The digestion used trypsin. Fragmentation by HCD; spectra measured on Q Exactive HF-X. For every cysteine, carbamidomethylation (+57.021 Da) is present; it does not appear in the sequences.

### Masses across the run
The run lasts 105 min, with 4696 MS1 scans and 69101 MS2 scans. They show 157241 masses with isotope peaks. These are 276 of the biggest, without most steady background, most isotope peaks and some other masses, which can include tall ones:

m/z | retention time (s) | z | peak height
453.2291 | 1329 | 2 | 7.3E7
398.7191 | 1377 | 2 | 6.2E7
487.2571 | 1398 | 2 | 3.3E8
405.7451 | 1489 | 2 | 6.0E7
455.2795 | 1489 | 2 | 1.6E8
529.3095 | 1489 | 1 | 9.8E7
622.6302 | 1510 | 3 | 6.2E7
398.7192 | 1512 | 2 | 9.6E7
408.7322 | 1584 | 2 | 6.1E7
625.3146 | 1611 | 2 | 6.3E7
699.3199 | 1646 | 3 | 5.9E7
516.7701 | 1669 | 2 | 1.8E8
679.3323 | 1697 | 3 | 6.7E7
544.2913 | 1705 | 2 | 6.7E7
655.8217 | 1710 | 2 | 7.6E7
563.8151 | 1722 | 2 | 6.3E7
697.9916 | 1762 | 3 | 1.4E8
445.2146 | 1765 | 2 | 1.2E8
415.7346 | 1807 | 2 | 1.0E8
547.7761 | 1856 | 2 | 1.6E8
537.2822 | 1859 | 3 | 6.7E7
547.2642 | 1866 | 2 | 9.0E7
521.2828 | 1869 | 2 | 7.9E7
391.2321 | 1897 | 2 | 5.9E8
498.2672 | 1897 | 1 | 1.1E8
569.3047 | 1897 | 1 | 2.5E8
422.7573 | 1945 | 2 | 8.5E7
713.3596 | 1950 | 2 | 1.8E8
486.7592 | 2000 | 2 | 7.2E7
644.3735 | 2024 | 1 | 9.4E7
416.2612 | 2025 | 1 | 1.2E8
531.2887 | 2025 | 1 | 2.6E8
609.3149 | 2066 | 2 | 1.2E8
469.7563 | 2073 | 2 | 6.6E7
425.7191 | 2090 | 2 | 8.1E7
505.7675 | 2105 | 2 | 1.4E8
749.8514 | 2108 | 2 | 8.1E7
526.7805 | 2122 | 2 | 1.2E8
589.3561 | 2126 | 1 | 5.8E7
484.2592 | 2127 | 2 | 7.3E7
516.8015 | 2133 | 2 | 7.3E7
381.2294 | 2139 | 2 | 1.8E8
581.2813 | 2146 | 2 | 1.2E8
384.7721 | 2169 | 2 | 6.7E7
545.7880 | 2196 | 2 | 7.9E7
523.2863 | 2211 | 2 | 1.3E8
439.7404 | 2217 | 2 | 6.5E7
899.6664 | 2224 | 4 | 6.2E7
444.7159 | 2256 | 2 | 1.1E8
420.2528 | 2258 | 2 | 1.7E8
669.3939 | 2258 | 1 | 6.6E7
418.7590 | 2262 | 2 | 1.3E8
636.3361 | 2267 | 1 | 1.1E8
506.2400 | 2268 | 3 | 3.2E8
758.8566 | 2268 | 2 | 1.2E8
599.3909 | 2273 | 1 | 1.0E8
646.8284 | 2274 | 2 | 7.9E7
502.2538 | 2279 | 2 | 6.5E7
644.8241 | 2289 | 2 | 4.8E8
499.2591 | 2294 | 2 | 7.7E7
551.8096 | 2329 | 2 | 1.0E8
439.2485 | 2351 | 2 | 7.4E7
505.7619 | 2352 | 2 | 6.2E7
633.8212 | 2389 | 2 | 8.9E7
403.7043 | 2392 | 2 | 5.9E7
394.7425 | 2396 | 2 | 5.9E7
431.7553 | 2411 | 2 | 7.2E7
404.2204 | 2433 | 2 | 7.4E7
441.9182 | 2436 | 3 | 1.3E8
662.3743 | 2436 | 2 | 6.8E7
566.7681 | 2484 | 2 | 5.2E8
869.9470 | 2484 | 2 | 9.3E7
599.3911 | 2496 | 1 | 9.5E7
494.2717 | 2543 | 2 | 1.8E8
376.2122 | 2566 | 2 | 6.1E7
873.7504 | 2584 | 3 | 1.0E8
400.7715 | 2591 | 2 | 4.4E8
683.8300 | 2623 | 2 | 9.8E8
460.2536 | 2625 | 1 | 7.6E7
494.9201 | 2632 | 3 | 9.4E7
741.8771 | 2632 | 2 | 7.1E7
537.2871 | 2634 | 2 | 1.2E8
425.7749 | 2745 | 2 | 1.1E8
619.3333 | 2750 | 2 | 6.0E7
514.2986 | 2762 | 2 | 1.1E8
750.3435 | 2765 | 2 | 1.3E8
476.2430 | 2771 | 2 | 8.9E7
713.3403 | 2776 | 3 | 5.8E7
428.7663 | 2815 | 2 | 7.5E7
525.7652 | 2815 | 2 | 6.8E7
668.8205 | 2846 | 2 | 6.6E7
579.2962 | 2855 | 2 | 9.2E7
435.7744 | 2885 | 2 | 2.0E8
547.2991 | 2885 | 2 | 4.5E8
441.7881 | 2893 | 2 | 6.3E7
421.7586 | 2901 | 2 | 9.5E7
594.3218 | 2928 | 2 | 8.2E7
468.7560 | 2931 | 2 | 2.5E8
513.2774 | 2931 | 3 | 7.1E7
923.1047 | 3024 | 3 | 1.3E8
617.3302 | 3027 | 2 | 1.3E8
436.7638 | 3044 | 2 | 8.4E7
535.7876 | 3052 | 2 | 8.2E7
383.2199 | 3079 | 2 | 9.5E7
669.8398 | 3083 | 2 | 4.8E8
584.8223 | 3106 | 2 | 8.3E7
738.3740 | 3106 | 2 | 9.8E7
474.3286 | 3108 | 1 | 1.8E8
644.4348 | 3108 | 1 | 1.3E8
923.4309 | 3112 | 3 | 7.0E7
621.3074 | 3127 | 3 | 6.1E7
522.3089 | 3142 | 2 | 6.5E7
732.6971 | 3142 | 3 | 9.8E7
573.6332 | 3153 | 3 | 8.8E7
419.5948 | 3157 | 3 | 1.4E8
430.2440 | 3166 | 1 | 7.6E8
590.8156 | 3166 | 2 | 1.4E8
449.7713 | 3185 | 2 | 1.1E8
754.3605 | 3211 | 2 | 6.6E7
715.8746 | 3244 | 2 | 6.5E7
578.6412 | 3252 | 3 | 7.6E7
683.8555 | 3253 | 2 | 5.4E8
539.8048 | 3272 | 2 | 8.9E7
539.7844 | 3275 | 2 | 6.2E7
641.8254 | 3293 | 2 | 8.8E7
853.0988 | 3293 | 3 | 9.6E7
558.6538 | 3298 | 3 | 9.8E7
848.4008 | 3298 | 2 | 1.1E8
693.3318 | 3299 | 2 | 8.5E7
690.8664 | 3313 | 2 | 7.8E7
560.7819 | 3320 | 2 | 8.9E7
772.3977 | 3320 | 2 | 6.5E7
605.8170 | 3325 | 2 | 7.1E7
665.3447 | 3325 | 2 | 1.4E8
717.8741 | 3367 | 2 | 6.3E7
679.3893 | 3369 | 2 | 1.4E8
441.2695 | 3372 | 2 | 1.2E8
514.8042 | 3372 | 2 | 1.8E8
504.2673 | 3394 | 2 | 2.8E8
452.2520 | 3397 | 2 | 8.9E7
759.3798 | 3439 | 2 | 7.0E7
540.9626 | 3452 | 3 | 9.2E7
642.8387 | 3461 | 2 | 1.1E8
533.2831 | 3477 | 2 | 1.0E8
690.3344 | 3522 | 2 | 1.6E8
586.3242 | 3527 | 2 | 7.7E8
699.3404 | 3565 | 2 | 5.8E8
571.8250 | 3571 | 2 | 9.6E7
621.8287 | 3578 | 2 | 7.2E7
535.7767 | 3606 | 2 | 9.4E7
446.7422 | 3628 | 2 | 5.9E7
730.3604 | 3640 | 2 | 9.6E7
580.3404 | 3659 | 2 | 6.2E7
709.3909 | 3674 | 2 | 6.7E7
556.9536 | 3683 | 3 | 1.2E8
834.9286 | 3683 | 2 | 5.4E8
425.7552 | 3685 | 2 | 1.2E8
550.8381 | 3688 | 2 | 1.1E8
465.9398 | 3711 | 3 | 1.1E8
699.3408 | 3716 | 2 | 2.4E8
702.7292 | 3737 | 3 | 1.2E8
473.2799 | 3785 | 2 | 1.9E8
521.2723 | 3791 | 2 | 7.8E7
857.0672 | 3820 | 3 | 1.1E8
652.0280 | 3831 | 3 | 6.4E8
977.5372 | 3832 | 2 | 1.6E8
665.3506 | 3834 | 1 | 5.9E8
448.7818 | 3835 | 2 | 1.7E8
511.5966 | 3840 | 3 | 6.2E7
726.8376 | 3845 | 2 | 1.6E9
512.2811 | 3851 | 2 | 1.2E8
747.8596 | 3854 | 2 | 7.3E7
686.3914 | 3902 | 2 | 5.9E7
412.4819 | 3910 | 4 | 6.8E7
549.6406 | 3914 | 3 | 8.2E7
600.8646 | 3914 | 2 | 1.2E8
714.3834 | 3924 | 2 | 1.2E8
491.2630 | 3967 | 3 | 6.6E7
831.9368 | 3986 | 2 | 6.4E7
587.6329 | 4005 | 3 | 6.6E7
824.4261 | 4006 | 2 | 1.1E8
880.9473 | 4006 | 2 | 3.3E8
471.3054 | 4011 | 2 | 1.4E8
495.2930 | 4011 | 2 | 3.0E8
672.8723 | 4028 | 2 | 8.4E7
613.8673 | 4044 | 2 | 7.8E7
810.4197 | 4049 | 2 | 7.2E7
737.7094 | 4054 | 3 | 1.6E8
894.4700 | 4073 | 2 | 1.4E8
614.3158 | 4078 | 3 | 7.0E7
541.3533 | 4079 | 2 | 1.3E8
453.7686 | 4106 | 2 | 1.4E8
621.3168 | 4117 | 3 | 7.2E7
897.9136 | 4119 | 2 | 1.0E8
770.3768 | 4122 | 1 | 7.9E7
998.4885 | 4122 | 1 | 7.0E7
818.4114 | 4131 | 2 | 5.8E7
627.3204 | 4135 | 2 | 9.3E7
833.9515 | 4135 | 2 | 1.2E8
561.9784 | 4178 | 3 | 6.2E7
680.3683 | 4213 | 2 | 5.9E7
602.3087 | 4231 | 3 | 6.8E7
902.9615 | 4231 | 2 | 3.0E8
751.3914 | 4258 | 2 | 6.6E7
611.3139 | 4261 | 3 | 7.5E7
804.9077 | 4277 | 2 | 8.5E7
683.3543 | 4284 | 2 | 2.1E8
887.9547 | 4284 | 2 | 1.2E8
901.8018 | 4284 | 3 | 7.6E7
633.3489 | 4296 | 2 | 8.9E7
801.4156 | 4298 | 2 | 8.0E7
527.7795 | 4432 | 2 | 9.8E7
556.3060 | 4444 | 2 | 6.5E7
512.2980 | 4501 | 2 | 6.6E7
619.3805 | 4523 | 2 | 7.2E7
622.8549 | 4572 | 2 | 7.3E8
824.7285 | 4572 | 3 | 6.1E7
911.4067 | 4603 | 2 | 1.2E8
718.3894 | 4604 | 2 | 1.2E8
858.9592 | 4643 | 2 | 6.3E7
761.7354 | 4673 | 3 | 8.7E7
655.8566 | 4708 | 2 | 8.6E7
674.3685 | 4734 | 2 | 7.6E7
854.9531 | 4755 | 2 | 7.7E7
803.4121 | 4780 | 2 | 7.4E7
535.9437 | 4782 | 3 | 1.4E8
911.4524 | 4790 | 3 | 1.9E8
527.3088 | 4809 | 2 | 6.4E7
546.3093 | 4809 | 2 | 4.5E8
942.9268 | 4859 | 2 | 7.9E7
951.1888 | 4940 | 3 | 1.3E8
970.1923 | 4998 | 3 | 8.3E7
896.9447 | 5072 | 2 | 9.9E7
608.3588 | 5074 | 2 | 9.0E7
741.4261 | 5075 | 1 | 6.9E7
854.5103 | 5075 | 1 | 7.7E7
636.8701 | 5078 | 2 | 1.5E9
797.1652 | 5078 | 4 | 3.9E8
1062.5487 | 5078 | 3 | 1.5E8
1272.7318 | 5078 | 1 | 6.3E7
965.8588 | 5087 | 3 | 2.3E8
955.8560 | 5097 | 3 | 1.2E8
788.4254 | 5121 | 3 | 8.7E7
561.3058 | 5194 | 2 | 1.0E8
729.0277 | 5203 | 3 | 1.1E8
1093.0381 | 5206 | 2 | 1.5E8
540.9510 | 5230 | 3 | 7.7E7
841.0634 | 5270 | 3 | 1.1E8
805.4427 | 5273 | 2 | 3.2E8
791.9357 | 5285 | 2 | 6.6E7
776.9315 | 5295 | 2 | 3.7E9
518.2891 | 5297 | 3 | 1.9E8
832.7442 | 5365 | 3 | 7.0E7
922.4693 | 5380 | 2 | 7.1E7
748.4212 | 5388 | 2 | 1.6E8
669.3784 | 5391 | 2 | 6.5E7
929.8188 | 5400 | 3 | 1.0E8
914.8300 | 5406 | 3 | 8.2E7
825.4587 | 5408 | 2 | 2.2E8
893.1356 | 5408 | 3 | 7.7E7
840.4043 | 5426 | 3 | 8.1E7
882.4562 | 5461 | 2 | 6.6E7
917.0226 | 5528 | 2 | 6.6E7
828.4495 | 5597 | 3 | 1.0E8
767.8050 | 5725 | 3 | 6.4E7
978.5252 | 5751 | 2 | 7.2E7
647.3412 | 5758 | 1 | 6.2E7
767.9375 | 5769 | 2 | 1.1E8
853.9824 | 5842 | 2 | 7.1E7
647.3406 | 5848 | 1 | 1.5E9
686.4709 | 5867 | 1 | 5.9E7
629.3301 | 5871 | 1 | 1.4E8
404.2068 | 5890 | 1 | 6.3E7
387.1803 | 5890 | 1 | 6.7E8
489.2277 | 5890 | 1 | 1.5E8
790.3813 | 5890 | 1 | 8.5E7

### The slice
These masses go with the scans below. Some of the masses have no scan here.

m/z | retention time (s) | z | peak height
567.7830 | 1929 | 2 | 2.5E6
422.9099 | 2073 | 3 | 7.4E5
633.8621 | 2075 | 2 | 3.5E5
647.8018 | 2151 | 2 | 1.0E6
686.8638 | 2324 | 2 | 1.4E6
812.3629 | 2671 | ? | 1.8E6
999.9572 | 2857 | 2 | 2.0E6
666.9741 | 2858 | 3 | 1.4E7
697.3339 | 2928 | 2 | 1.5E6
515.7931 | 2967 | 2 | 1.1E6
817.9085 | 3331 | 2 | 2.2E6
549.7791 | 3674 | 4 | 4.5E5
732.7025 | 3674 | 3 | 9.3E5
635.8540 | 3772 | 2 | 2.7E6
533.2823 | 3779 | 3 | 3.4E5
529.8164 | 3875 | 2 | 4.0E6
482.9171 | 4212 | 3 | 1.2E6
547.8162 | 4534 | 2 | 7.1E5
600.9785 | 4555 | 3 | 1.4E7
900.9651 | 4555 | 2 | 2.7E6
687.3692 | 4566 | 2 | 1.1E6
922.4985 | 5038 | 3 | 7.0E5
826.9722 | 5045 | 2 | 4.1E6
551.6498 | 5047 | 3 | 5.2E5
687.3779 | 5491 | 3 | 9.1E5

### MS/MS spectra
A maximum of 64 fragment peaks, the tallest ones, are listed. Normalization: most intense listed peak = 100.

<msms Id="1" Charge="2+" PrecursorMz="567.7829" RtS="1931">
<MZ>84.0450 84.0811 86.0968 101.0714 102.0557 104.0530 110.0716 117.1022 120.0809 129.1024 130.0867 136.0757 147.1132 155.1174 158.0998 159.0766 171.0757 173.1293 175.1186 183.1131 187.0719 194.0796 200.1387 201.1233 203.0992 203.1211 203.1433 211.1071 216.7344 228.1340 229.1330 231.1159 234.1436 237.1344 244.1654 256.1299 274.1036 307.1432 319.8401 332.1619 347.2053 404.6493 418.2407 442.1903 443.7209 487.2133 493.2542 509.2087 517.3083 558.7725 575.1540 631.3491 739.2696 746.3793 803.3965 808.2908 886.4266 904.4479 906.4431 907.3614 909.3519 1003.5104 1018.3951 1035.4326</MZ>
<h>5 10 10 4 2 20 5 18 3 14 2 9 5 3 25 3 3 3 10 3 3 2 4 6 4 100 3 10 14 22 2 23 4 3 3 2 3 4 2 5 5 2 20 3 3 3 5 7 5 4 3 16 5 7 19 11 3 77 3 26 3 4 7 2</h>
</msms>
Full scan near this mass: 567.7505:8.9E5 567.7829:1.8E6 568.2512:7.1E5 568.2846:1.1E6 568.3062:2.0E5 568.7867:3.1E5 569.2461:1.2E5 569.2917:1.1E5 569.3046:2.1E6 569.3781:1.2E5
What each peak is:
* 175.1186 = y1 +R
* 347.2053 = y3 +TA
* 418.2407 = y4 +A
* 517.3083 = y5 +V
* 631.3491 = y6 +N
* 746.3793 = y7 +D
* 803.3965 = y8 +G
* 904.4479 = y9 +T
* 1003.5104 = y10 +V
* 231.1159 = b2 +MV
* 332.1619 = b3 +T
* 229.1330 = y2-NH3
* 886.4266 = y9-H2O
* 443.7209 = y9-H2O++
* 493.2542 = y10-H2O++
* 203.1211 = a2
* 558.7725 = parent-H2O++
* 159.0766 = internal TG
* 173.1293 = internal VT-CO
* 183.1131 = internal VT-H2O
* 201.1233 = internal VT
* 274.1036 = internal TGD
* 104.0530 = immonium M
Candidate: MVTGDNVATAR, firm, 99%

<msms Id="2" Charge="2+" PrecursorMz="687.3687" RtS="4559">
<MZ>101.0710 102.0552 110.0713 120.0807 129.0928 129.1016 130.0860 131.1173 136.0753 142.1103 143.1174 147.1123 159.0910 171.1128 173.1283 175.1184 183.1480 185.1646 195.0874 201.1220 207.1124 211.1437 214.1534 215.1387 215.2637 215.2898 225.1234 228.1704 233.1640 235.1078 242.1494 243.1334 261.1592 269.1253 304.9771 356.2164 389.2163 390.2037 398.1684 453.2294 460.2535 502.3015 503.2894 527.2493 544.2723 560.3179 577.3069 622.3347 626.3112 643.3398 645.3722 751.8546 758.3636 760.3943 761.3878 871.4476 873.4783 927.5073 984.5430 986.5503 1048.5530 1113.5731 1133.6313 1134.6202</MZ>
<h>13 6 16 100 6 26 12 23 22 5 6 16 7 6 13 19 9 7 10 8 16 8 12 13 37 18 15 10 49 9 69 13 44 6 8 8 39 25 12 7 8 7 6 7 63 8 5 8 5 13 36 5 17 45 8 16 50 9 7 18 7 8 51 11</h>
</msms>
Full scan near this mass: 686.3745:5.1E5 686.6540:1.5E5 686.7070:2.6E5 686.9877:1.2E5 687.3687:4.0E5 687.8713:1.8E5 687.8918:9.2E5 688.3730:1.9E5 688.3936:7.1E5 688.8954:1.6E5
What each peak is:
* 147.1123 = y1 +K
* 544.2723 = y5
* 643.3398 = y6 +V
* 758.3636 = y7 +D
* 871.4476 = y8 +I
* 1113.5731 = y10 +EL
* 261.1592 = b2 +FL
* 390.2037 = b3 +E
* 503.2894 = b4 +L
* 927.5073 = b8
* 984.5430 = b9 +G
* 129.1016 = y1-H2O
* 130.0860 = y1-NH3
* 527.2493 = y5-NH3
* 626.3112 = y6-NH3
* 233.1640 = a2
* 269.1253 = internal PGN
* 356.2164 = internal LEL
* 398.1684 = internal PGNE
* 102.0552 = immonium E
* 120.0807 = immonium F
Candidate: FLELIDVPGNEK, firm, 99%

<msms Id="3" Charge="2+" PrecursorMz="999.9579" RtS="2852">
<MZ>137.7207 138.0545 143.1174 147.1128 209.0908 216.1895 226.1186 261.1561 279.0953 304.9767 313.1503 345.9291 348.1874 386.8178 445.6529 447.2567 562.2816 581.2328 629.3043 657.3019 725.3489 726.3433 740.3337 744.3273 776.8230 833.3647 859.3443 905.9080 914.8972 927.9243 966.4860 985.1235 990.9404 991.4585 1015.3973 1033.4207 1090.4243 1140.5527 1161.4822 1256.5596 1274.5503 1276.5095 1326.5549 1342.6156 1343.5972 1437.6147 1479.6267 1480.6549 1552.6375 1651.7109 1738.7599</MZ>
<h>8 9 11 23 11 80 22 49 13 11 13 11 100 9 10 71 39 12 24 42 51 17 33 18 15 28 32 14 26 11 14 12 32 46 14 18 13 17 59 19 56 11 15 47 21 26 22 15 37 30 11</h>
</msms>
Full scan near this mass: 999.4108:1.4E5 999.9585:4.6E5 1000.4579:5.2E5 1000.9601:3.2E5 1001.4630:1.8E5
What each peak is:
* 147.1128 = y1 +K
* 261.1561 = y2 +N
* 348.1874 = y3 +S
* 447.2567 = y4 +V
* 562.2816 = y5 +D
* 725.3489 = y6 +Y
* 966.4860 = y9 +GAI
* 1140.5527 = y11 +SS
* 1342.6156 = y13 +SD
* 740.3337 = y14++ +H
* 833.3647 = y16++ +GE
* 914.8972 = y17++ +Y
* 657.3019 = b6
* 744.3273 = b7 +S
* 859.3443 = b8 +D
* 1033.4207 = b10 +SS
* 1090.4243 = b11 +G
* 1161.4822 = b12 +A
* 581.2328 = b12++
* 1274.5503 = b13 +I
* 1437.6147 = b14 +Y
* 1552.6375 = b15 +D
* 776.8230 = b15++
* 1651.7109 = b16 +V
* 1738.7599 = b17 +S
* 905.9080 = y17-H2O++
* 1015.3973 = b10-H2O
* 1256.5596 = b13-H2O
* 143.1174 = a2
* 629.3043 = a6
* 990.9404 = parent-H2O++
* 991.4585 = parent-NH3++
* 279.0953 = internal YD
Candidate: GLYGEHSDSSGAIYDVSNK, firm, 99%

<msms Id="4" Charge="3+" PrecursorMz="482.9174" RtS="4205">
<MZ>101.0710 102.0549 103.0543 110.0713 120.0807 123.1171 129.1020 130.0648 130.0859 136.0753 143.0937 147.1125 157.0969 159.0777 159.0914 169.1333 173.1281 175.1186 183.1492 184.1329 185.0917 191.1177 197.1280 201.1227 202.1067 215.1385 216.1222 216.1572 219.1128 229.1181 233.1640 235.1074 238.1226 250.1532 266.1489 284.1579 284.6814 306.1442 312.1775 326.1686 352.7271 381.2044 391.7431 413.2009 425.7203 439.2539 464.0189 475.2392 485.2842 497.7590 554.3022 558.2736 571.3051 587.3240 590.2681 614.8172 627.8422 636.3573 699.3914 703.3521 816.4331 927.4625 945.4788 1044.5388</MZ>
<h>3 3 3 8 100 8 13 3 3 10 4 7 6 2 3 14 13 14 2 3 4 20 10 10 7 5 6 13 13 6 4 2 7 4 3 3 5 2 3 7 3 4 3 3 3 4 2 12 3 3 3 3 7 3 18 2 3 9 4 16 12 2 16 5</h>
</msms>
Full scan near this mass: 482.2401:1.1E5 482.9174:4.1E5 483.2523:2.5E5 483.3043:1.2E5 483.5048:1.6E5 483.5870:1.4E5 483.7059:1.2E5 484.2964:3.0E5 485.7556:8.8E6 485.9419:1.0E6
What each peak is:
* 175.1186 = y1 +R
* 312.1775 = y2 +H
* 475.2392 = y3 +Y
* 238.1226 = y3++
* 590.2681 = y4 +D
* 703.3521 = y5 +I
* 816.4331 = y6 +L
* 945.4788 = y7 +E
* 1044.5388 = y8 +V
* 571.3051 = y9++ +P
* 381.2044 = y9+++
* 614.8172 = y10++ +S
* 219.1128 = b2 +FA
* 306.1442 = b3 +S
* 927.4625 = y7-H2O
* 191.1177 = a2
* 157.0969 = internal SP-CO
* 159.0777 = internal AS
* 169.1333 = internal PV-CO
* 185.0917 = internal SP
* 197.1280 = internal PV
* 201.1227 = internal VE-CO
* 229.1181 = internal VE
* 266.1489 = internal SPV-H2O
* 284.1579 = internal SPV
* 326.1686 = internal PVE
* 413.2009 = internal SPVE
* 439.2539 = internal PVEL
* 102.0549 = immonium E
* 110.0713 = immonium H
* 120.0807 = immonium F
* 136.0753 = immonium Y
Candidate: FASPVELIDYHR, firm, 99%

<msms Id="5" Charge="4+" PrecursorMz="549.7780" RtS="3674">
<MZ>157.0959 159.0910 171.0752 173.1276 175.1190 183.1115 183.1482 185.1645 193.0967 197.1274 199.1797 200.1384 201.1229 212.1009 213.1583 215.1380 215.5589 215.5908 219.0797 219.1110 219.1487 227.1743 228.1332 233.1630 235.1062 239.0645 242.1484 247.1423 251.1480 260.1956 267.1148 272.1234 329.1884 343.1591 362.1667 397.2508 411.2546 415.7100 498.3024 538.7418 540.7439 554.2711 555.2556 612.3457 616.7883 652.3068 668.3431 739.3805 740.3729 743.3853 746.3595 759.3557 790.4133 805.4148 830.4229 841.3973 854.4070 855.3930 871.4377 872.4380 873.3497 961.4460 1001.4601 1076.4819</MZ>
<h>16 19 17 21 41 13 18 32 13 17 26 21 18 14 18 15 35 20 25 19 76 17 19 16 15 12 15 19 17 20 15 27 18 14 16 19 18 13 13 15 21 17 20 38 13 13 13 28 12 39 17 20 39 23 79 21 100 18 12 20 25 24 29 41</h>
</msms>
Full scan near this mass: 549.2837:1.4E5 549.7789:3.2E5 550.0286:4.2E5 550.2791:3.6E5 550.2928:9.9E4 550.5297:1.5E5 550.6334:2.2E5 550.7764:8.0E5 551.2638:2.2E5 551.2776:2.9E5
What each peak is:
* 260.1956 = y2 +LK
* 397.2508 = y3 +H
* 498.3024 = y4 +T
* 612.3457 = y5 +N
* 743.3853 = y6 +M
* 830.4229 = y7 +S
* 415.7100 = y7++
* 961.4460 = y8 +M
* 1076.4819 = y9 +D
* 538.7418 = y9++
* 616.7883 = y11++ +GV
* 652.3068 = y12++ +A
* 841.3973 = b17-NH3++
* 228.1332 = internal AGV
* 242.1484 = internal IAG
* 272.1234 = internal GVD
* 343.1591 = internal AGVD
Candidate: NGTVIHGTIAGVDMSMNTHLK, firm, 99%
Likely also present: VFDAIM(+15.99)NFK/2 at m/z 550.78, with b2 247.1423, b3 362.1667, y4 555.2556, y5 668.3431, y6 739.3805, y7 854.4070

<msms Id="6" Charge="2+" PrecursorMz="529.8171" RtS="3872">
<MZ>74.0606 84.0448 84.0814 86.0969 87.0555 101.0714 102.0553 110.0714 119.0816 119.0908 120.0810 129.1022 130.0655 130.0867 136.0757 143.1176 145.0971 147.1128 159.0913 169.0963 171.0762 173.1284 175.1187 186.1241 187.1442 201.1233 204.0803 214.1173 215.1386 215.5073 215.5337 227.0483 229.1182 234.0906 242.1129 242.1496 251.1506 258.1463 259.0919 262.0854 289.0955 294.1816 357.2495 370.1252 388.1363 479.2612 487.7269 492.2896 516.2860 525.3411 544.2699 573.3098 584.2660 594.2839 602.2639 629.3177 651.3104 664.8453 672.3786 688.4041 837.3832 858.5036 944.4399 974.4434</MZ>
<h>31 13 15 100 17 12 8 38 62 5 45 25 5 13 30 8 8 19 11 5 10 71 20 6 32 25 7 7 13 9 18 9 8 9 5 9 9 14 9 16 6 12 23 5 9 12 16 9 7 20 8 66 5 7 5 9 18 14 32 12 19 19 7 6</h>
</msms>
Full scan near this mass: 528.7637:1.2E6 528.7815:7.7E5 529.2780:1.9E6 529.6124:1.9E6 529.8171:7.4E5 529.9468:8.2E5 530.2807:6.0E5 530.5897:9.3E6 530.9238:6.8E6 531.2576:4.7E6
What each peak is:
* 147.1128 = y1 +K
* 357.2495 = y3 +PL
* 525.3411 = y5 +PA
* 688.4041 = y6 +Y
* 858.5036 = y8 +GL
* 201.1233 = b2 +SL
* 258.1463 = b3 +G
* 129.1022 = y1-H2O
* 130.0867 = y1-NH3
* 516.2860 = b5-H2O
* 173.1284 = a2
* 84.0814 = immonium K-NH3
* 86.0969 = immonium L/I
* 136.0757 = immonium Y
Candidate: SLGLYPAPLK, good, 85%

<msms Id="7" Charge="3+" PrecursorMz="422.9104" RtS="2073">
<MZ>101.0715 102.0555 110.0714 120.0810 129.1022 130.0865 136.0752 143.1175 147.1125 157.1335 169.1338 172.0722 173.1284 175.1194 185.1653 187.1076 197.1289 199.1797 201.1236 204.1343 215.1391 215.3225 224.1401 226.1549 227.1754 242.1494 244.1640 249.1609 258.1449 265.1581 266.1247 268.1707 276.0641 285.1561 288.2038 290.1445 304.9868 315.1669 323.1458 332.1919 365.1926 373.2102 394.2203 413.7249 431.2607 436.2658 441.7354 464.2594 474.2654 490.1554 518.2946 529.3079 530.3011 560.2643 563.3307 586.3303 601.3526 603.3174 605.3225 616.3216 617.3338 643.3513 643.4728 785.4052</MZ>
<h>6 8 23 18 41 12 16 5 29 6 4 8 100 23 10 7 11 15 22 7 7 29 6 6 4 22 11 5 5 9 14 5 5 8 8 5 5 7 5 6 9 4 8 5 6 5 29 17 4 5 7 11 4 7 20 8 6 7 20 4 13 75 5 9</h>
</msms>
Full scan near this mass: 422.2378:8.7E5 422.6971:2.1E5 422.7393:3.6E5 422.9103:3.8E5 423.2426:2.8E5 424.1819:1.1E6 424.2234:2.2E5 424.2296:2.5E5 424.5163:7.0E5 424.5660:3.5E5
What each peak is:
* 147.1125 = y1 +K
* 204.1343 = y2 +G
* 332.1919 = y3 +Q
* 431.2607 = y4 +V
* 518.2946 = y5 +S
* 605.3225 = y6 +S
* 266.1247 = b3 +AGH
* 365.1926 = b4 +V
* 464.2594 = b5 +V
* 563.3307 = b6 +V
* 129.1022 = y1-H2O
* 130.0865 = y1-NH3
* 187.1076 = y2-NH3
* 315.1669 = y3-NH3
* 101.0715 = a2
* 436.2658 = a5
* 285.1561 = internal VQG
* 373.2102 = internal VVSS
* 110.0714 = immonium H
Candidate: AGHVVVVSSVQGK, firm, 99%

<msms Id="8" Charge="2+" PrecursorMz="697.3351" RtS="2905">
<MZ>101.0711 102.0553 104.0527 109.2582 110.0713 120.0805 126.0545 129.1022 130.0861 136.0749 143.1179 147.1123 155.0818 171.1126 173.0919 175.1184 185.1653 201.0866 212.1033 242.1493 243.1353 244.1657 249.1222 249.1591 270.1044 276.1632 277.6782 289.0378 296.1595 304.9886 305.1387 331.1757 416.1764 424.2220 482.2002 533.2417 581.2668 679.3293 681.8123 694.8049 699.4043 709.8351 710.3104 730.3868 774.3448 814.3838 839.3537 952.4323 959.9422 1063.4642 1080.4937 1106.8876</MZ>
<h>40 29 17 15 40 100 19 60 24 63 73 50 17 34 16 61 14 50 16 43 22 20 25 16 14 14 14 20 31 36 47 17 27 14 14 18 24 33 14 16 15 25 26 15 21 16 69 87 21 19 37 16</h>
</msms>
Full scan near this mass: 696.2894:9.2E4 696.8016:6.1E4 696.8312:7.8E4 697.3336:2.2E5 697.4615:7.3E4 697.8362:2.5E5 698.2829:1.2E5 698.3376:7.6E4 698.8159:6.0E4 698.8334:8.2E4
What each peak is:
* 175.1184 = y1 +R
* 581.2668 = y4 +NEY
* 710.3104 = y5 +E
* 839.3537 = y6 +E
* 952.4323 = y7 +L
* 1080.4937 = y8 +Q
* 201.0866 = b2 +EA
* 1063.4642 = y8-NH3
* 296.1595 = b3-H2O
* 424.2220 = b4-H2O
* 102.0553 = a1
* 173.0919 = a2
* 101.0711 = immonium Q
* 136.0749 = immonium Y
Candidate: EALQLEENEYR, firm, 99%

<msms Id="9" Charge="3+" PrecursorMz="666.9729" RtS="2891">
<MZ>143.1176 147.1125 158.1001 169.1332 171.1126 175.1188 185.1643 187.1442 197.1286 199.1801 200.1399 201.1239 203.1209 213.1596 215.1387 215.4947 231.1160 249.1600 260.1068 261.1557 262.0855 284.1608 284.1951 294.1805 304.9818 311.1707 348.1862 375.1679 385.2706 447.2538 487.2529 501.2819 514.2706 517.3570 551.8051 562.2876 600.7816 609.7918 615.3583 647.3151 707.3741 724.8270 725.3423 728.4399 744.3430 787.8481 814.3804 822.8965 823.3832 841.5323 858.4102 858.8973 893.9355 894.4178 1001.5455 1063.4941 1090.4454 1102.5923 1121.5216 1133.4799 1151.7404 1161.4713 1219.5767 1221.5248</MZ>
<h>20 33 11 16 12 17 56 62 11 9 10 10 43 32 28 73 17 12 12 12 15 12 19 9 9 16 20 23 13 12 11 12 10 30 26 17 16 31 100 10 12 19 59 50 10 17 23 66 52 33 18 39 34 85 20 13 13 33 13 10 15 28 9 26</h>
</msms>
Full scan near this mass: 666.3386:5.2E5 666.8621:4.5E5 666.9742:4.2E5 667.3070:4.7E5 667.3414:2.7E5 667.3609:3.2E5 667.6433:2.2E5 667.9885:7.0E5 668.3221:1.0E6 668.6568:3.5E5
The same neutral mass as scan 3, at another charge. The peaks in common include scan 3's b11, b12, y1, y2, y3, y4, y5 and y6.
What each peak is:
* 147.1125 = y1 +K
* 261.1557 = y2 +N
* 348.1862 = y3 +S
* 447.2538 = y4 +V
* 562.2876 = y5 +D
* 725.3423 = y6 +Y
* 171.1126 = b2 +GL
* 744.3430 = b7
* 1090.4454 = b11
* 1161.4713 = b12 +A
* 143.1176 = a2
* 1133.4799 = a12
Candidate: GLYGEHSDSSGAIYDVSNK, good, 90%

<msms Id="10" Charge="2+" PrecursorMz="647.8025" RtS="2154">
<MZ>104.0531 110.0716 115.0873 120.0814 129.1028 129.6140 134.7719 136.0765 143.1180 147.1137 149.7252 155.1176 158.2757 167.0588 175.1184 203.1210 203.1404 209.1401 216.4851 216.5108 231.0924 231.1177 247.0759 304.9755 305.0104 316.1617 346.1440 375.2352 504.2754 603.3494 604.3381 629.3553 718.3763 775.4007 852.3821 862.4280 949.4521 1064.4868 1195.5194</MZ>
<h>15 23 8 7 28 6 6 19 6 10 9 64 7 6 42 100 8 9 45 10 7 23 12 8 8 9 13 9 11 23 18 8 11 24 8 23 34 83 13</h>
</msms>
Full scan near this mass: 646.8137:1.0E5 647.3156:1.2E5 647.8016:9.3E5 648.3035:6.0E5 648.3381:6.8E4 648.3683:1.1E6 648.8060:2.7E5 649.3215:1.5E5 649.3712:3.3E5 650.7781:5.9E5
What each peak is:
* 175.1184 = y1 +R
* 375.2352 = y3 +TV
* 504.2754 = y4 +E
* 603.3494 = y5 +V
* 718.3763 = y6 +D
* 775.4007 = y7 +G
* 862.4280 = y8 +S
* 949.4521 = y9 +S
* 1064.4868 = y10 +D
* 1195.5194 = y11 +M
* 231.1177 = b2 +VM
* 346.1440 = b3 +D
* 203.1210 = a2
* 247.0759 = internal MD
* 104.0531 = immonium M
Candidate: VMDSSGDVETVR, firm, 99%

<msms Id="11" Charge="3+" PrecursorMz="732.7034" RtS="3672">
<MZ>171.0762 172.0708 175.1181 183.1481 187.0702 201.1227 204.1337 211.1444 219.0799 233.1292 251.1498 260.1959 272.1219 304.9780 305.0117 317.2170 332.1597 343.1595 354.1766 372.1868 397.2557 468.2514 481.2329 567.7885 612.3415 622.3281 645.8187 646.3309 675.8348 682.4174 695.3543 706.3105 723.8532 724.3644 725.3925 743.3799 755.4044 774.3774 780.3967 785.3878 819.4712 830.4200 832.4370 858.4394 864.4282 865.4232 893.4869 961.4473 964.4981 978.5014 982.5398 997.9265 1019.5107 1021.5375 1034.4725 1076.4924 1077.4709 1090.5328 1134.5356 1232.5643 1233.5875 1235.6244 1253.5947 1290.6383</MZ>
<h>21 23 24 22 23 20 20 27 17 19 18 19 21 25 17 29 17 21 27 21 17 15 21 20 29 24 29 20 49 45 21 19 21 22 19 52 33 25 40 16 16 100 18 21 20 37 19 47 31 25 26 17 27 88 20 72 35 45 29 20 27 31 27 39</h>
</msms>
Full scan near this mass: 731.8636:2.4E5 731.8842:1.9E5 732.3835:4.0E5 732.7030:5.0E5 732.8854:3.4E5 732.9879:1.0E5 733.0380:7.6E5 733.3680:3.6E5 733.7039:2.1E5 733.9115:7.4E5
Same neutral mass as scan 5, in a different charge state and at about the same time. Shared peaks include scan 5's y2, y3, y5, y6, y7, y8 and y9.
What each peak is:
* 260.1959 = y2 +LK
* 397.2557 = y3 +H
* 612.3415 = y5 +NT
* 743.3799 = y6 +M
* 830.4200 = y7 +S
* 961.4473 = y8 +M
* 481.2329 = y8++
* 1076.4924 = y9 +D
* 1232.5643 = y11 +GV
* 172.0708 = b2 +NG
* 372.1868 = b4 +TV
* 622.3281 = b6 +IH
* 780.3967 = b8 +GT
* 893.4869 = b9 +I
* 1021.5375 = b11 +AG
* 1235.6244 = b13 +VD
* 354.1766 = b4-H2O
* 468.2514 = b5-NH3
* 272.1219 = internal GVD
* 343.1595 = internal AGVD
Candidate: NGTVIHGTIAGVDMSMNTHLK, firm, 99%

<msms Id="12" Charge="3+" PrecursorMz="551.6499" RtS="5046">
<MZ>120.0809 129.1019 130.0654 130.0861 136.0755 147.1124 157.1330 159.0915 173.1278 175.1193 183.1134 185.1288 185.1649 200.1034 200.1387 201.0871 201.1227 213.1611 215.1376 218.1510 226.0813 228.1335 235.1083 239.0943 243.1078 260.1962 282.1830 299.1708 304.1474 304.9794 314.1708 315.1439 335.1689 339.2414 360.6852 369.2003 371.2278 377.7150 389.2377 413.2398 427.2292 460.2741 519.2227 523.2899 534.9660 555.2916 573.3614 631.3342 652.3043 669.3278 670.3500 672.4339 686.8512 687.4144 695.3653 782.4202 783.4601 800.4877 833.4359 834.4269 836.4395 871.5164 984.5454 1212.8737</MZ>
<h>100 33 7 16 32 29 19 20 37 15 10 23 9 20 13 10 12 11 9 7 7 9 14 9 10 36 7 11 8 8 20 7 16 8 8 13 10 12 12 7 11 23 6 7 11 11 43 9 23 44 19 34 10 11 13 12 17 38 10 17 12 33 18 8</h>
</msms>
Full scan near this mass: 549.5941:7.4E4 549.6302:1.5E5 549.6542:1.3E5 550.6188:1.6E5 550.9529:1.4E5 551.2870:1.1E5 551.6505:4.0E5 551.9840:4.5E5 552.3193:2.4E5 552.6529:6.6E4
What each peak is:
* 147.1124 = y1 +K
* 260.1962 = y2 +L
* 389.2377 = y3 +E
* 460.2741 = y4 +A
* 573.3614 = y5 +L
* 672.4339 = y6 +V
* 800.4877 = y7 +Q
* 871.5164 = y8 +A
* 185.1288 = b2 +LA
* 299.1708 = b3 +N
* 427.2292 = b4 +Q
* 555.2916 = b5 +Q
* 669.3278 = b6 +N
* 782.4202 = b7 +I
* 129.1019 = y1-H2O
* 130.0861 = y1-NH3
* 371.2278 = y3-H2O
* 783.4601 = y7-NH3
* 652.3043 = b6-NH3
* 836.4395 = b8-NH3
* 157.1330 = a2
* 185.1649 = internal VL-CO
* 200.1034 = internal AQ
* 200.1387 = internal NI-CO
* 201.0871 = internal AE
* 213.1611 = internal VL
* 228.1335 = internal NI
* 243.1078 = internal NQ
* 314.1708 = internal LAE
* 413.2398 = internal VLAE
Candidate: LANQQNIAQVLAELK, firm, 99%

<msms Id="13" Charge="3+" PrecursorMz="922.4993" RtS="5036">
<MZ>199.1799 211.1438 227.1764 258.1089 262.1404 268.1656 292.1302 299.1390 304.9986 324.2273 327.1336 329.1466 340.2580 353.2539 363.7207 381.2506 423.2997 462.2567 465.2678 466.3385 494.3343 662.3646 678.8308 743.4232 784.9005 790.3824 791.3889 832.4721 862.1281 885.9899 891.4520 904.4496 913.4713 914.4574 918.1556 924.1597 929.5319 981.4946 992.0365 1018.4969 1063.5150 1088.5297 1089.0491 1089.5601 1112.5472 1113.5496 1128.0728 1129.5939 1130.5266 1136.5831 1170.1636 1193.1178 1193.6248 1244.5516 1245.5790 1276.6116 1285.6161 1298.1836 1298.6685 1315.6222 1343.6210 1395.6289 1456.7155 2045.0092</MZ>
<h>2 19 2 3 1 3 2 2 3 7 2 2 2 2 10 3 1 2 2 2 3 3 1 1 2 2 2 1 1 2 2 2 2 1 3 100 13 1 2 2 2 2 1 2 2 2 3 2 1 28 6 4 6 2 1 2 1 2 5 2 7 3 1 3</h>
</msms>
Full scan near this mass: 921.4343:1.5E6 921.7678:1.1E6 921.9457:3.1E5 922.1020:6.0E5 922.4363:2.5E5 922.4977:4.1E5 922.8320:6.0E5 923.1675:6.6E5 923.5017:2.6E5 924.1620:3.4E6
What each peak is:
* 262.1404 = y2 +DK
* 462.2567 = y4 +TV
* 662.3646 = y6 +SI
* 832.4721 = y8 +GI
* 929.5319 = y9 +P
* 465.2678 = y9++
* 1136.5831 = y21++
* 1193.1178 = y22++ +L
* 1298.1836 = y24++ +PL
* 268.1656 = b3 +VAP
* 381.2506 = b4 +L
* 494.3343 = b5 +L
* 1128.0728 = y21-NH3++
* 353.2539 = a4
* 466.3385 = a5
* 324.2273 = internal PLL
* 1193.6248 = y22++ isotope
Candidate: VAPLLPSFDRPAETENVPGISITVDK, good, 90%

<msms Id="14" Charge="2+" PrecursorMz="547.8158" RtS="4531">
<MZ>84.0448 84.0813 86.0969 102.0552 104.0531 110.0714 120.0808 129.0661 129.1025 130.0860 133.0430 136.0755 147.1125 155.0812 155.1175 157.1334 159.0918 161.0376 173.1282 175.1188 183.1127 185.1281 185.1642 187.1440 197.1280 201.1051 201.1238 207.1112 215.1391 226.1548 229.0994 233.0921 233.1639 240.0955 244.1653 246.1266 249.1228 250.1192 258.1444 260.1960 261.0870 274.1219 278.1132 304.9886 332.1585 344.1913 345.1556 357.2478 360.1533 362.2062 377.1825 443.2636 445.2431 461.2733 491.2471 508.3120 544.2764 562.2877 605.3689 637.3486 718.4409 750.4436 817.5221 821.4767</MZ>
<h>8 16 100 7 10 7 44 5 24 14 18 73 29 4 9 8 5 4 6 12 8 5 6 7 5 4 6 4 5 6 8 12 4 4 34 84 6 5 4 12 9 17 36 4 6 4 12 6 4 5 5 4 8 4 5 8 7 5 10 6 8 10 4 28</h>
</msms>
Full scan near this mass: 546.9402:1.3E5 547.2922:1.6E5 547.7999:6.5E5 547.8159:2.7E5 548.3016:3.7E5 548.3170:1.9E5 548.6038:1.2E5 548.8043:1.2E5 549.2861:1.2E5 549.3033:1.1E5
What each peak is:
* 147.1125 = y1 +K
* 244.1653 = y2 +P
* 357.2478 = y3 +L
* 605.3689 = y5 +TF
* 718.4409 = y6 +I
* 817.5221 = y7 +V
* 278.1132 = b2 +YN
* 377.1825 = b3 +V
* 129.1025 = y1-H2O
* 130.0860 = y1-NH3
* 226.1548 = y2-H2O
* 261.0870 = b2-NH3
* 360.1533 = b3-NH3
* 250.1192 = a2
* 187.1440 = internal IT-CO
* 197.1280 = internal IT-H2O
* 215.1391 = internal IT
* 249.1228 = internal TF
* 362.2062 = internal ITF
* 461.2733 = internal VITF
* 84.0813 = immonium K-NH3
* 86.0969 = immonium L/I
* 120.0808 = immonium F
* 136.0755 = immonium Y
Candidate: YNVITFLPK, firm, 99%

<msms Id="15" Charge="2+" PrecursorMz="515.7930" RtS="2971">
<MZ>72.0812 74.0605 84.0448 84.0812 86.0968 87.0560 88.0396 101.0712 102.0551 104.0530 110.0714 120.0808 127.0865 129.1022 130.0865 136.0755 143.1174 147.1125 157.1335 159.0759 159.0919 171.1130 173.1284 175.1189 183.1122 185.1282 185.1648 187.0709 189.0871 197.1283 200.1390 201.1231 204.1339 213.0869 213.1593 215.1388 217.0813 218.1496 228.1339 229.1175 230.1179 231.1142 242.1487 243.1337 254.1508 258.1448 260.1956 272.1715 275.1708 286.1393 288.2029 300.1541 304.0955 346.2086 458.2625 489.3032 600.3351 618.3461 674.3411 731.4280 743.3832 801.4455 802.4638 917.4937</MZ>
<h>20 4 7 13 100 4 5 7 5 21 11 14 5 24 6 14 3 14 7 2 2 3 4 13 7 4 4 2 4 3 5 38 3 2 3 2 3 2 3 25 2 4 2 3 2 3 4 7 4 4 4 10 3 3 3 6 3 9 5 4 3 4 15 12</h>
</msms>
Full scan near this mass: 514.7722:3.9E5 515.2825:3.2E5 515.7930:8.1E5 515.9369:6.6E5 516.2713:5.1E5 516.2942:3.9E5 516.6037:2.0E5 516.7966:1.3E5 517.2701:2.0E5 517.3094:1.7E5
What each peak is:
* 147.1125 = y1 +K
* 260.1956 = y2 +L
* 489.3032 = y4 +TQ
* 618.3461 = y5 +E
* 731.4280 = y6 +L
* 802.4638 = y7 +A
* 917.4937 = y8 +D
* 229.1175 = b2 +ID
* 300.1541 = b3 +A
* 129.1022 = y1-H2O
* 130.0865 = y1-NH3
* 600.3351 = y5-H2O
* 201.1231 = a2
* 157.1335 = internal AL-CO
* 159.0759 = internal DA-CO
* 185.1282 = internal AL
* 187.0709 = internal DA
* 215.1388 = internal LE-CO
* 242.1487 = internal QL
* 243.1337 = internal LE
* 74.0605 = immonium T
* 84.0448 = immonium E-H2O
* 84.0812 = immonium K-NH3
* 86.0968 = immonium L/I
* 88.0396 = immonium D
* 101.0712 = immonium Q
* 102.0551 = immonium E
Candidate: IDALETQLK, firm, 99%

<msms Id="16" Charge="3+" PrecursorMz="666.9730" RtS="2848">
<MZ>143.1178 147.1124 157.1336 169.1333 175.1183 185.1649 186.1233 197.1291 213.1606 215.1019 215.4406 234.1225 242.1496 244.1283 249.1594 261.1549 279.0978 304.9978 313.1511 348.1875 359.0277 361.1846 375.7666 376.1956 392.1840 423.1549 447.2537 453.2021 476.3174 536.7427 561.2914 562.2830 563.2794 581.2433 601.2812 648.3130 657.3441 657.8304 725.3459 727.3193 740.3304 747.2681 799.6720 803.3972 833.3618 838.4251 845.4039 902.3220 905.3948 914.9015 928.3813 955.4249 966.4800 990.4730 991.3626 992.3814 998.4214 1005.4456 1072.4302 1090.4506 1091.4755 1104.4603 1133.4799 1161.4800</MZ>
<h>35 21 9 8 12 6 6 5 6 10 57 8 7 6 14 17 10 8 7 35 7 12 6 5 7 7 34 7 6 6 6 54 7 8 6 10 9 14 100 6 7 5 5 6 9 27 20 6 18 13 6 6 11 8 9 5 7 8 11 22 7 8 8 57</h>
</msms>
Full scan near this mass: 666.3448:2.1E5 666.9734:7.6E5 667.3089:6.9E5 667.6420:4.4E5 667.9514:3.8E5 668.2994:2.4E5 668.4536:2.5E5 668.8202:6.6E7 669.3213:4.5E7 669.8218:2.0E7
The same precursor as scan 9. Shared peaks include scan 9's b11, b12, y1, y2, y3, y4, y5 and y6.
What each peak is:
* 147.1124 = y1 +K
* 261.1549 = y2 +N
* 348.1875 = y3 +S
* 447.2537 = y4 +V
* 562.2830 = y5 +D
* 725.3459 = y6 +Y
* 838.4251 = y7 +I
* 966.4800 = y9 +GA
* 740.3304 = y14++
* 833.3618 = y16++ +GE
* 914.9015 = y17++ +Y
* 1090.4506 = b11
* 1161.4800 = b12 +A
* 581.2433 = b12++
* 244.1283 = y2-NH3
* 928.3813 = b9-H2O
* 1072.4302 = b11-H2O
* 143.1178 = a2
* 1133.4799 = a12
* 215.1019 = internal DV
* 242.1496 = internal GAI
* 279.0978 = internal YD
* 392.1840 = internal IYD
Candidate: GLYGEHSDSSGAIYDVSNK, firm, 99%

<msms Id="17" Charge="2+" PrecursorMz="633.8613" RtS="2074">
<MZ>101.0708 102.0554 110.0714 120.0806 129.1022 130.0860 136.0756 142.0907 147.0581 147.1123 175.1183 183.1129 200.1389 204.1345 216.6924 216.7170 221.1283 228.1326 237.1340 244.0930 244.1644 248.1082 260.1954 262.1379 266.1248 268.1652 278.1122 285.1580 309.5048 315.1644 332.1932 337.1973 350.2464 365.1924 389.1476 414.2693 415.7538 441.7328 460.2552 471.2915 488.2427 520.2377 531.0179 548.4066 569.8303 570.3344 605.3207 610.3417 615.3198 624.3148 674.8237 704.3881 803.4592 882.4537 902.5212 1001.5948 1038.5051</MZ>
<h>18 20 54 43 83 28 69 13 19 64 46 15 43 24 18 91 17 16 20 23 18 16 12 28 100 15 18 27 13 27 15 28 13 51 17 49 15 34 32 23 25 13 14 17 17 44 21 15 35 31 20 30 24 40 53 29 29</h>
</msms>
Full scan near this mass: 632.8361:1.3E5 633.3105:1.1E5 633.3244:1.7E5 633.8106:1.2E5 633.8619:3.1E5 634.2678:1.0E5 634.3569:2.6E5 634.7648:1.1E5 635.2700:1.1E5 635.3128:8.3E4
Same neutral mass as scan 7, in a different charge state and at about the same time. Shared peaks include that scan's b3, b4, y1, y2, y3 and y6.
What each peak is:
* 147.1123 = y1 +K
* 204.1345 = y2 +G
* 332.1932 = y3 +Q
* 605.3207 = y6 +SSV
* 704.3881 = y7 +V
* 803.4592 = y8 +V
* 902.5212 = y9 +V
* 1001.5948 = y10 +V
* 569.8303 = y11++ +H
* 266.1248 = b3 +AGH
* 365.1924 = b4 +V
* 129.1022 = y1-H2O
* 130.0860 = y1-NH3
* 315.1644 = y3-NH3
* 101.0708 = a2
* 337.1973 = a4
* 110.0714 = immonium H
Candidate: AGHVVVVSSVQGK, firm, 99%

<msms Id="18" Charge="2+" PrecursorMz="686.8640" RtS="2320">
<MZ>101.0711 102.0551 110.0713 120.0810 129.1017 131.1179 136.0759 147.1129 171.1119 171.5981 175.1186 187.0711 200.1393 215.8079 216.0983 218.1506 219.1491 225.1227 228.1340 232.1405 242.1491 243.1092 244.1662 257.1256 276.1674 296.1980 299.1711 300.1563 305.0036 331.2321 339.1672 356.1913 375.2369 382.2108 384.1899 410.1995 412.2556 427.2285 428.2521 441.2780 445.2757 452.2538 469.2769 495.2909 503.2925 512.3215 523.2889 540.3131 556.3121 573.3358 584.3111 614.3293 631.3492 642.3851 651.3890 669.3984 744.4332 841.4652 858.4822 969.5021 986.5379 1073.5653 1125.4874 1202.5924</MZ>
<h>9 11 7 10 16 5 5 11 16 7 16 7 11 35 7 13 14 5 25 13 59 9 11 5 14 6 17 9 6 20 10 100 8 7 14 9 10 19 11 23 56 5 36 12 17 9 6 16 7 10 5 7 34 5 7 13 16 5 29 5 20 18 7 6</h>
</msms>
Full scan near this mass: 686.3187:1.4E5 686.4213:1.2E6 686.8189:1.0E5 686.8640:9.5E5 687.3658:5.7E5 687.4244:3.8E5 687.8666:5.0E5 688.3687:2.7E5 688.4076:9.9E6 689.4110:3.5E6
What each peak is:
* 175.1186 = y1 +R
* 276.1674 = y2 +T
* 375.2369 = y3 +V
* 503.2925 = y4 +Q
* 631.3492 = y5 +Q
* 744.4332 = y6 +I
* 858.4822 = y7 +N
* 986.5379 = y8 +Q
* 1073.5653 = y9 +S
* 1202.5924 = y10 +E
* 171.1119 = b2 +LG
* 300.1563 = b3 +E
* 614.3293 = y5-NH3
* 841.4652 = y7-NH3
* 969.5021 = y8-NH3
* 356.1913 = internal QNI
* 469.2769 = internal IQQV
* 101.0711 = immonium Q
* 102.0551 = immonium E
Candidate: LGESQNIQQVTR, firm, 99%

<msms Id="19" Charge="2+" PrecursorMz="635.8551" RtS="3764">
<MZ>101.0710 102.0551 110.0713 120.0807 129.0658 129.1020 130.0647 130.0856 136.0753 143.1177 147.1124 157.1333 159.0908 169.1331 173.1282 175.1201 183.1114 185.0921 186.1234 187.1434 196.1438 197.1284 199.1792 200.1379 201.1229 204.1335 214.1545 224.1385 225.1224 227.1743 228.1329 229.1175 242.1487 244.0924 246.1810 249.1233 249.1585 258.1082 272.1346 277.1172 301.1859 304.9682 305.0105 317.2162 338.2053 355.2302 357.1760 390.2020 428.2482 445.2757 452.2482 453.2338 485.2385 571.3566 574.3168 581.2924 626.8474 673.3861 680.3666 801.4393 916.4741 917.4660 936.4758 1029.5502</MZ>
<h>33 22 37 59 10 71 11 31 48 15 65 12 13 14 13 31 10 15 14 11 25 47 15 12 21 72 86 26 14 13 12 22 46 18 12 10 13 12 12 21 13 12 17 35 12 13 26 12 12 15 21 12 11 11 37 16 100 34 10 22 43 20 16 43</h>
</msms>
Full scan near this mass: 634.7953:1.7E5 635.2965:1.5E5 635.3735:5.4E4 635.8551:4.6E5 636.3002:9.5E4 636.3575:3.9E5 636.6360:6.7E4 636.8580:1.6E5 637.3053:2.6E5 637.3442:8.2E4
What each peak is:
* 147.1124 = y1 +K
* 204.1335 = y2 +G
* 317.2162 = y3 +I
* 445.2757 = y4 +Q
* 574.3168 = y5 +E
* 673.3861 = y6 +V
* 801.4393 = y7 +Q
* 916.4741 = y8 +D
* 1029.5502 = y9 +L
* 242.1487 = b2 +QL
* 355.2302 = b3 +L
* 129.1020 = y1-H2O
* 130.0856 = y1-NH3
* 186.1234 = y2-H2O
* 428.2482 = y4-NH3
* 224.1385 = b2-H2O
* 225.1224 = b2-NH3
* 338.2053 = b3-NH3
* 452.2482 = b4-H2O
* 453.2338 = b4-NH3
* 581.2924 = b5-NH3
* 680.3666 = b6-NH3
* 936.4758 = b8-H2O
* 101.0710 = a1
* 214.1545 = a2
* 626.8474 = parent-H2O++
* 199.1792 = internal LL-CO
* 200.1379 = internal QV-CO
* 201.1229 = internal LD-CO
* 227.1743 = internal LL
* 228.1329 = internal QV
* 229.1175 = internal LD
* 244.0924 = internal DQ
* 258.1082 = internal EQ
* 357.1760 = internal LDQ
* 102.0551 = immonium E
Candidate: QLLDQVEQIGK, firm, 99%

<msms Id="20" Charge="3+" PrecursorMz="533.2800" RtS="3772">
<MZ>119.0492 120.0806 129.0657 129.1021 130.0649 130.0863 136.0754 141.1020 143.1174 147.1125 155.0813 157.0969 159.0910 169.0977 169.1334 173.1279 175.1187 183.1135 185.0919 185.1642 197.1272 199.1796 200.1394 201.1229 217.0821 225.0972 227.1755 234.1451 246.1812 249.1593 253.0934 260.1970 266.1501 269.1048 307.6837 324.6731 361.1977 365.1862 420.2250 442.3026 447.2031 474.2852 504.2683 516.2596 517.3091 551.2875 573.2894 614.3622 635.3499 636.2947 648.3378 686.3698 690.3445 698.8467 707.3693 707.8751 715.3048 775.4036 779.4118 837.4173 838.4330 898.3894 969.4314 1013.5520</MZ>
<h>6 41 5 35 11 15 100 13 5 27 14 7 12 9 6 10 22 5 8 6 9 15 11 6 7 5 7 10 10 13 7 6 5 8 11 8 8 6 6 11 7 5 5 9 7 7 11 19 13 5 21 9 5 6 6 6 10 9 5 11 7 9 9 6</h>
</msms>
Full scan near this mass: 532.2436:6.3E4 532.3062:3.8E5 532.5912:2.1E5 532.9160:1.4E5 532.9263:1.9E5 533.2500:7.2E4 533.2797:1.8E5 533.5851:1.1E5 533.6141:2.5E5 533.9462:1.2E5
What each peak is:
* 175.1187 = y1 +R
* 516.2596 = y4 +FHG
* 573.2894 = y5 +G
* 686.3698 = y6 +L
* 707.3693 = y12++
* 185.0919 = b2 +SP
* 698.8467 = y12-NH3++
* 504.2683 = b9-H2O++
* 157.0969 = a2
* 120.0806 = immonium F
* 136.0754 = immonium Y
* 707.8751 = y12++ isotope
Candidate: SPNISHYLLGFHGR, good, 90%

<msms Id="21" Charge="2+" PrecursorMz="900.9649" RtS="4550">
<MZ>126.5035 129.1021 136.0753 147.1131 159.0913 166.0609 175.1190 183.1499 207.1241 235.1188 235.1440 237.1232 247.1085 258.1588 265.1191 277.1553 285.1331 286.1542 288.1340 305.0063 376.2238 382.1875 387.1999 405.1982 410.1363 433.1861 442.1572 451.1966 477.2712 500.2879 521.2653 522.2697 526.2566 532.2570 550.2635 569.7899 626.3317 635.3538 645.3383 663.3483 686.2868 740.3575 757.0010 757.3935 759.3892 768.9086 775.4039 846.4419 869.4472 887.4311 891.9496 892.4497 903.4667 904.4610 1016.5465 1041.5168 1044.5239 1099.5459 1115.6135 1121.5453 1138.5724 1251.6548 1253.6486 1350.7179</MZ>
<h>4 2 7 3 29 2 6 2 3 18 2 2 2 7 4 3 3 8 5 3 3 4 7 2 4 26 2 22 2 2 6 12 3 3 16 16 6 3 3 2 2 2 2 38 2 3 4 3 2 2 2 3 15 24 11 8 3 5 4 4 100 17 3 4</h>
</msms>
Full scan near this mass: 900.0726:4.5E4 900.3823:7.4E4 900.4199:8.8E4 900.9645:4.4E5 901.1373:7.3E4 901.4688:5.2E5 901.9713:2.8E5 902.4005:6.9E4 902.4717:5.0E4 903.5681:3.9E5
What each peak is:
* 175.1190 = y1 +R
* 757.3935 = y7
* 904.4610 = y8 +F
* 1041.5168 = y9 +H
* 521.2653 = y9++
* 1138.5724 = y10 +P
* 569.7899 = y10++
* 1251.6548 = y11 +I
* 626.3317 = y11++
* 1350.7179 = y12 +V
* 768.9086 = y13++ +W
* 265.1191 = b2 +YT
* 451.1966 = b3 +W
* 550.2635 = b4 +V
* 663.3483 = b5 +I
* 1044.5239 = b8 +PHF
* 286.1542 = y2-NH3
* 887.4311 = y8-NH3
* 1121.5453 = y10-NH3
* 247.1085 = b2-H2O
* 433.1861 = b3-H2O
* 532.2570 = b4-H2O
* 645.3383 = b5-H2O
* 237.1232 = a2
* 522.2697 = a4
* 635.3538 = a5
* 891.9496 = parent-H2O++
* 892.4497 = parent-NH3++
* 207.1241 = internal PH-CO
* 235.1188 = internal PH
* 285.1331 = internal HF
* 288.1340 = internal TW
* 382.1875 = internal PHF
* 387.1999 = internal TWV
* 500.2879 = internal TWVI
* 136.0753 = immonium Y
* 159.0913 = immonium W
Candidate: YTWVIPHFPSGNVQR, firm, 99%

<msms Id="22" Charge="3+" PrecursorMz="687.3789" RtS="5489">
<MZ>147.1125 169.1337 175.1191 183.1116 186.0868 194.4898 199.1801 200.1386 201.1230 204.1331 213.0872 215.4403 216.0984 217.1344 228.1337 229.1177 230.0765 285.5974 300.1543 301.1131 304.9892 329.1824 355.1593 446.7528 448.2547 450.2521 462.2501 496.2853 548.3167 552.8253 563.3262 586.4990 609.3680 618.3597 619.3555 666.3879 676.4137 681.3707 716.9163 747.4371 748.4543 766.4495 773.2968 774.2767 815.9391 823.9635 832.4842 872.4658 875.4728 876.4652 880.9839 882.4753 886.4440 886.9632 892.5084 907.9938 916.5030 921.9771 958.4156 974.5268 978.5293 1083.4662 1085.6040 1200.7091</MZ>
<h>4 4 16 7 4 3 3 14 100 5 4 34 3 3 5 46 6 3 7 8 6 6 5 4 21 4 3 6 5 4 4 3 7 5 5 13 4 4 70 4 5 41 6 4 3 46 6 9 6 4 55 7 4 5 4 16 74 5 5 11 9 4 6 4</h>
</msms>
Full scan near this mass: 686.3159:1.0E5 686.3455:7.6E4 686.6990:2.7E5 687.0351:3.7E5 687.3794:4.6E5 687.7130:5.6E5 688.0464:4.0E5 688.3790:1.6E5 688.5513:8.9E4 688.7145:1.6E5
What each peak is:
* 175.1191 = y1 +R
* 548.3167 = y4 +PYI
* 446.7528 = y7++ +STR
* 496.2853 = y8++ +V
* 552.8253 = y9++ +L
* 609.3680 = y10++ +L
* 666.3879 = y11++ +N
* 716.9163 = y12++ +T
* 766.4495 = y13++ +V
* 823.9635 = y14++ +D
* 880.9839 = y15++ +N
* 916.5030 = y16++ +A
* 229.1177 = b2 +DL
* 300.1543 = b3 +A
* 886.9632 = b16++
* 875.4728 = y7-NH3
* 1200.7091 = y10-NH3
* 872.4658 = y15-NH3++
* 907.9938 = y16-NH3++
* 201.1230 = a2
* 681.3707 = parent-H2O+++
* 186.0868 = internal AN
* 200.1386 = internal NL-CO
* 216.0984 = internal TN
* 228.1337 = internal NL
* 230.0765 = internal ND
* 301.1131 = internal AND
* 329.1824 = internal TNL
Candidate: DLANDVTNLLVSTRPYIR, firm, 99%

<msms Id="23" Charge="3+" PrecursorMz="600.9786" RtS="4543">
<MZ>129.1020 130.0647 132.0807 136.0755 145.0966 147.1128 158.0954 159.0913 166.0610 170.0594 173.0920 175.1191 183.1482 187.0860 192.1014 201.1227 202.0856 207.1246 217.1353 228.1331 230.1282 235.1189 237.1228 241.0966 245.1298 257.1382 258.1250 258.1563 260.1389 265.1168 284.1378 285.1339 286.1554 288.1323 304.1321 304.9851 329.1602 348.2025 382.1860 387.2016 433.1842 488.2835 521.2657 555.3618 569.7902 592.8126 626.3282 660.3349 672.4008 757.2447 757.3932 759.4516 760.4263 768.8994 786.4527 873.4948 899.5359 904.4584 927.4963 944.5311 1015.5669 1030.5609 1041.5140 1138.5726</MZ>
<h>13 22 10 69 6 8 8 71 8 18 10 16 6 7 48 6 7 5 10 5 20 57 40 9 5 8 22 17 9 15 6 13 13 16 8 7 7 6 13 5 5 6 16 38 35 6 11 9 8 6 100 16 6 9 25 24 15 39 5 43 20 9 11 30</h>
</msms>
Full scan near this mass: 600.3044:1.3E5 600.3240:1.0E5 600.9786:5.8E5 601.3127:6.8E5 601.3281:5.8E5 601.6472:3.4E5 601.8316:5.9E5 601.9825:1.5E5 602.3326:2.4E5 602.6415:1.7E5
The same neutral mass as scan 21, at another charge and at about the same time. Shared peaks include that scan's y7, y8, y9, y9++, y10, y10++, y11++ and y13++.
What each peak is:
* 175.1191 = y1 +R
* 660.3349 = y6
* 757.3932 = y7 +P
* 904.4584 = y8 +F
* 1041.5140 = y9 +H
* 521.2657 = y9++
* 1138.5726 = y10 +P
* 569.7902 = y10++
* 626.3282 = y11++ +I
* 768.8994 = y13++ +WV
* 265.1168 = b2 +YT
* 158.0954 = y1-NH3
* 286.1554 = y2-NH3
* 433.1842 = b3-H2O
* 237.1228 = a2
* 207.1246 = internal PH-CO
* 228.1331 = internal VQ
* 235.1189 = internal PH
* 257.1382 = internal HF-CO
* 260.1389 = internal TW-CO
* 285.1339 = internal HF
* 288.1323 = internal TW
* 348.2025 = internal IPH
* 382.1860 = internal PHF
* 387.2016 = internal TWV
* 136.0755 = immonium Y
* 159.0913 = immonium W
Candidate: YTWVIPHFPSGNVQR, firm, 99%

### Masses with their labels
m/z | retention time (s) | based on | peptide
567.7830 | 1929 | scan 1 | MVTGDNVATAR
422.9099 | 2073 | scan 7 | AGHVVVVSSVQGK
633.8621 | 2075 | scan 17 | AGHVVVVSSVQGK
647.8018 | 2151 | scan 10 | VMDSSGDVETVR
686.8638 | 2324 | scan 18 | LGESQNIQQVTR
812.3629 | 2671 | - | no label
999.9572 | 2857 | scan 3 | GLYGEHSDSSGAIYDVSNK
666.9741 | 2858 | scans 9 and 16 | GLYGEHSDSSGAIYDVSNK
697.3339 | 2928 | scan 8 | EALQLEENEYR
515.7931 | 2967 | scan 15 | IDALETQLK
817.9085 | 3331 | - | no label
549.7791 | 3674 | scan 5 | NGTVIHGTIAGVDMSMNTHLK
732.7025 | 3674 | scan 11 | NGTVIHGTIAGVDMSMNTHLK
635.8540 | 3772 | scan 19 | QLLDQVEQIGK
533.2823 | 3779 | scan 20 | SPNISHYLLGFHGR
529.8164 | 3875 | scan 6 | SLGLYPAPLK
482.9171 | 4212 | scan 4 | FASPVELIDYHR
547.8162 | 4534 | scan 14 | YNVITFLPK
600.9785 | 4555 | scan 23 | YTWVIPHFPSGNVQR
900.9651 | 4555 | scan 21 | YTWVIPHFPSGNVQR
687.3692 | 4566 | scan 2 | FLELIDVPGNEK
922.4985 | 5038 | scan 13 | VAPLLPSFDRPAETENVPGISITVDK
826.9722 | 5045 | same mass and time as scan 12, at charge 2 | LANQQNIAQVLAELK
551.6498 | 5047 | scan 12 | LANQQNIAQVLAELK
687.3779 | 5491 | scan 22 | DLANDVTNLLVSTRPYIR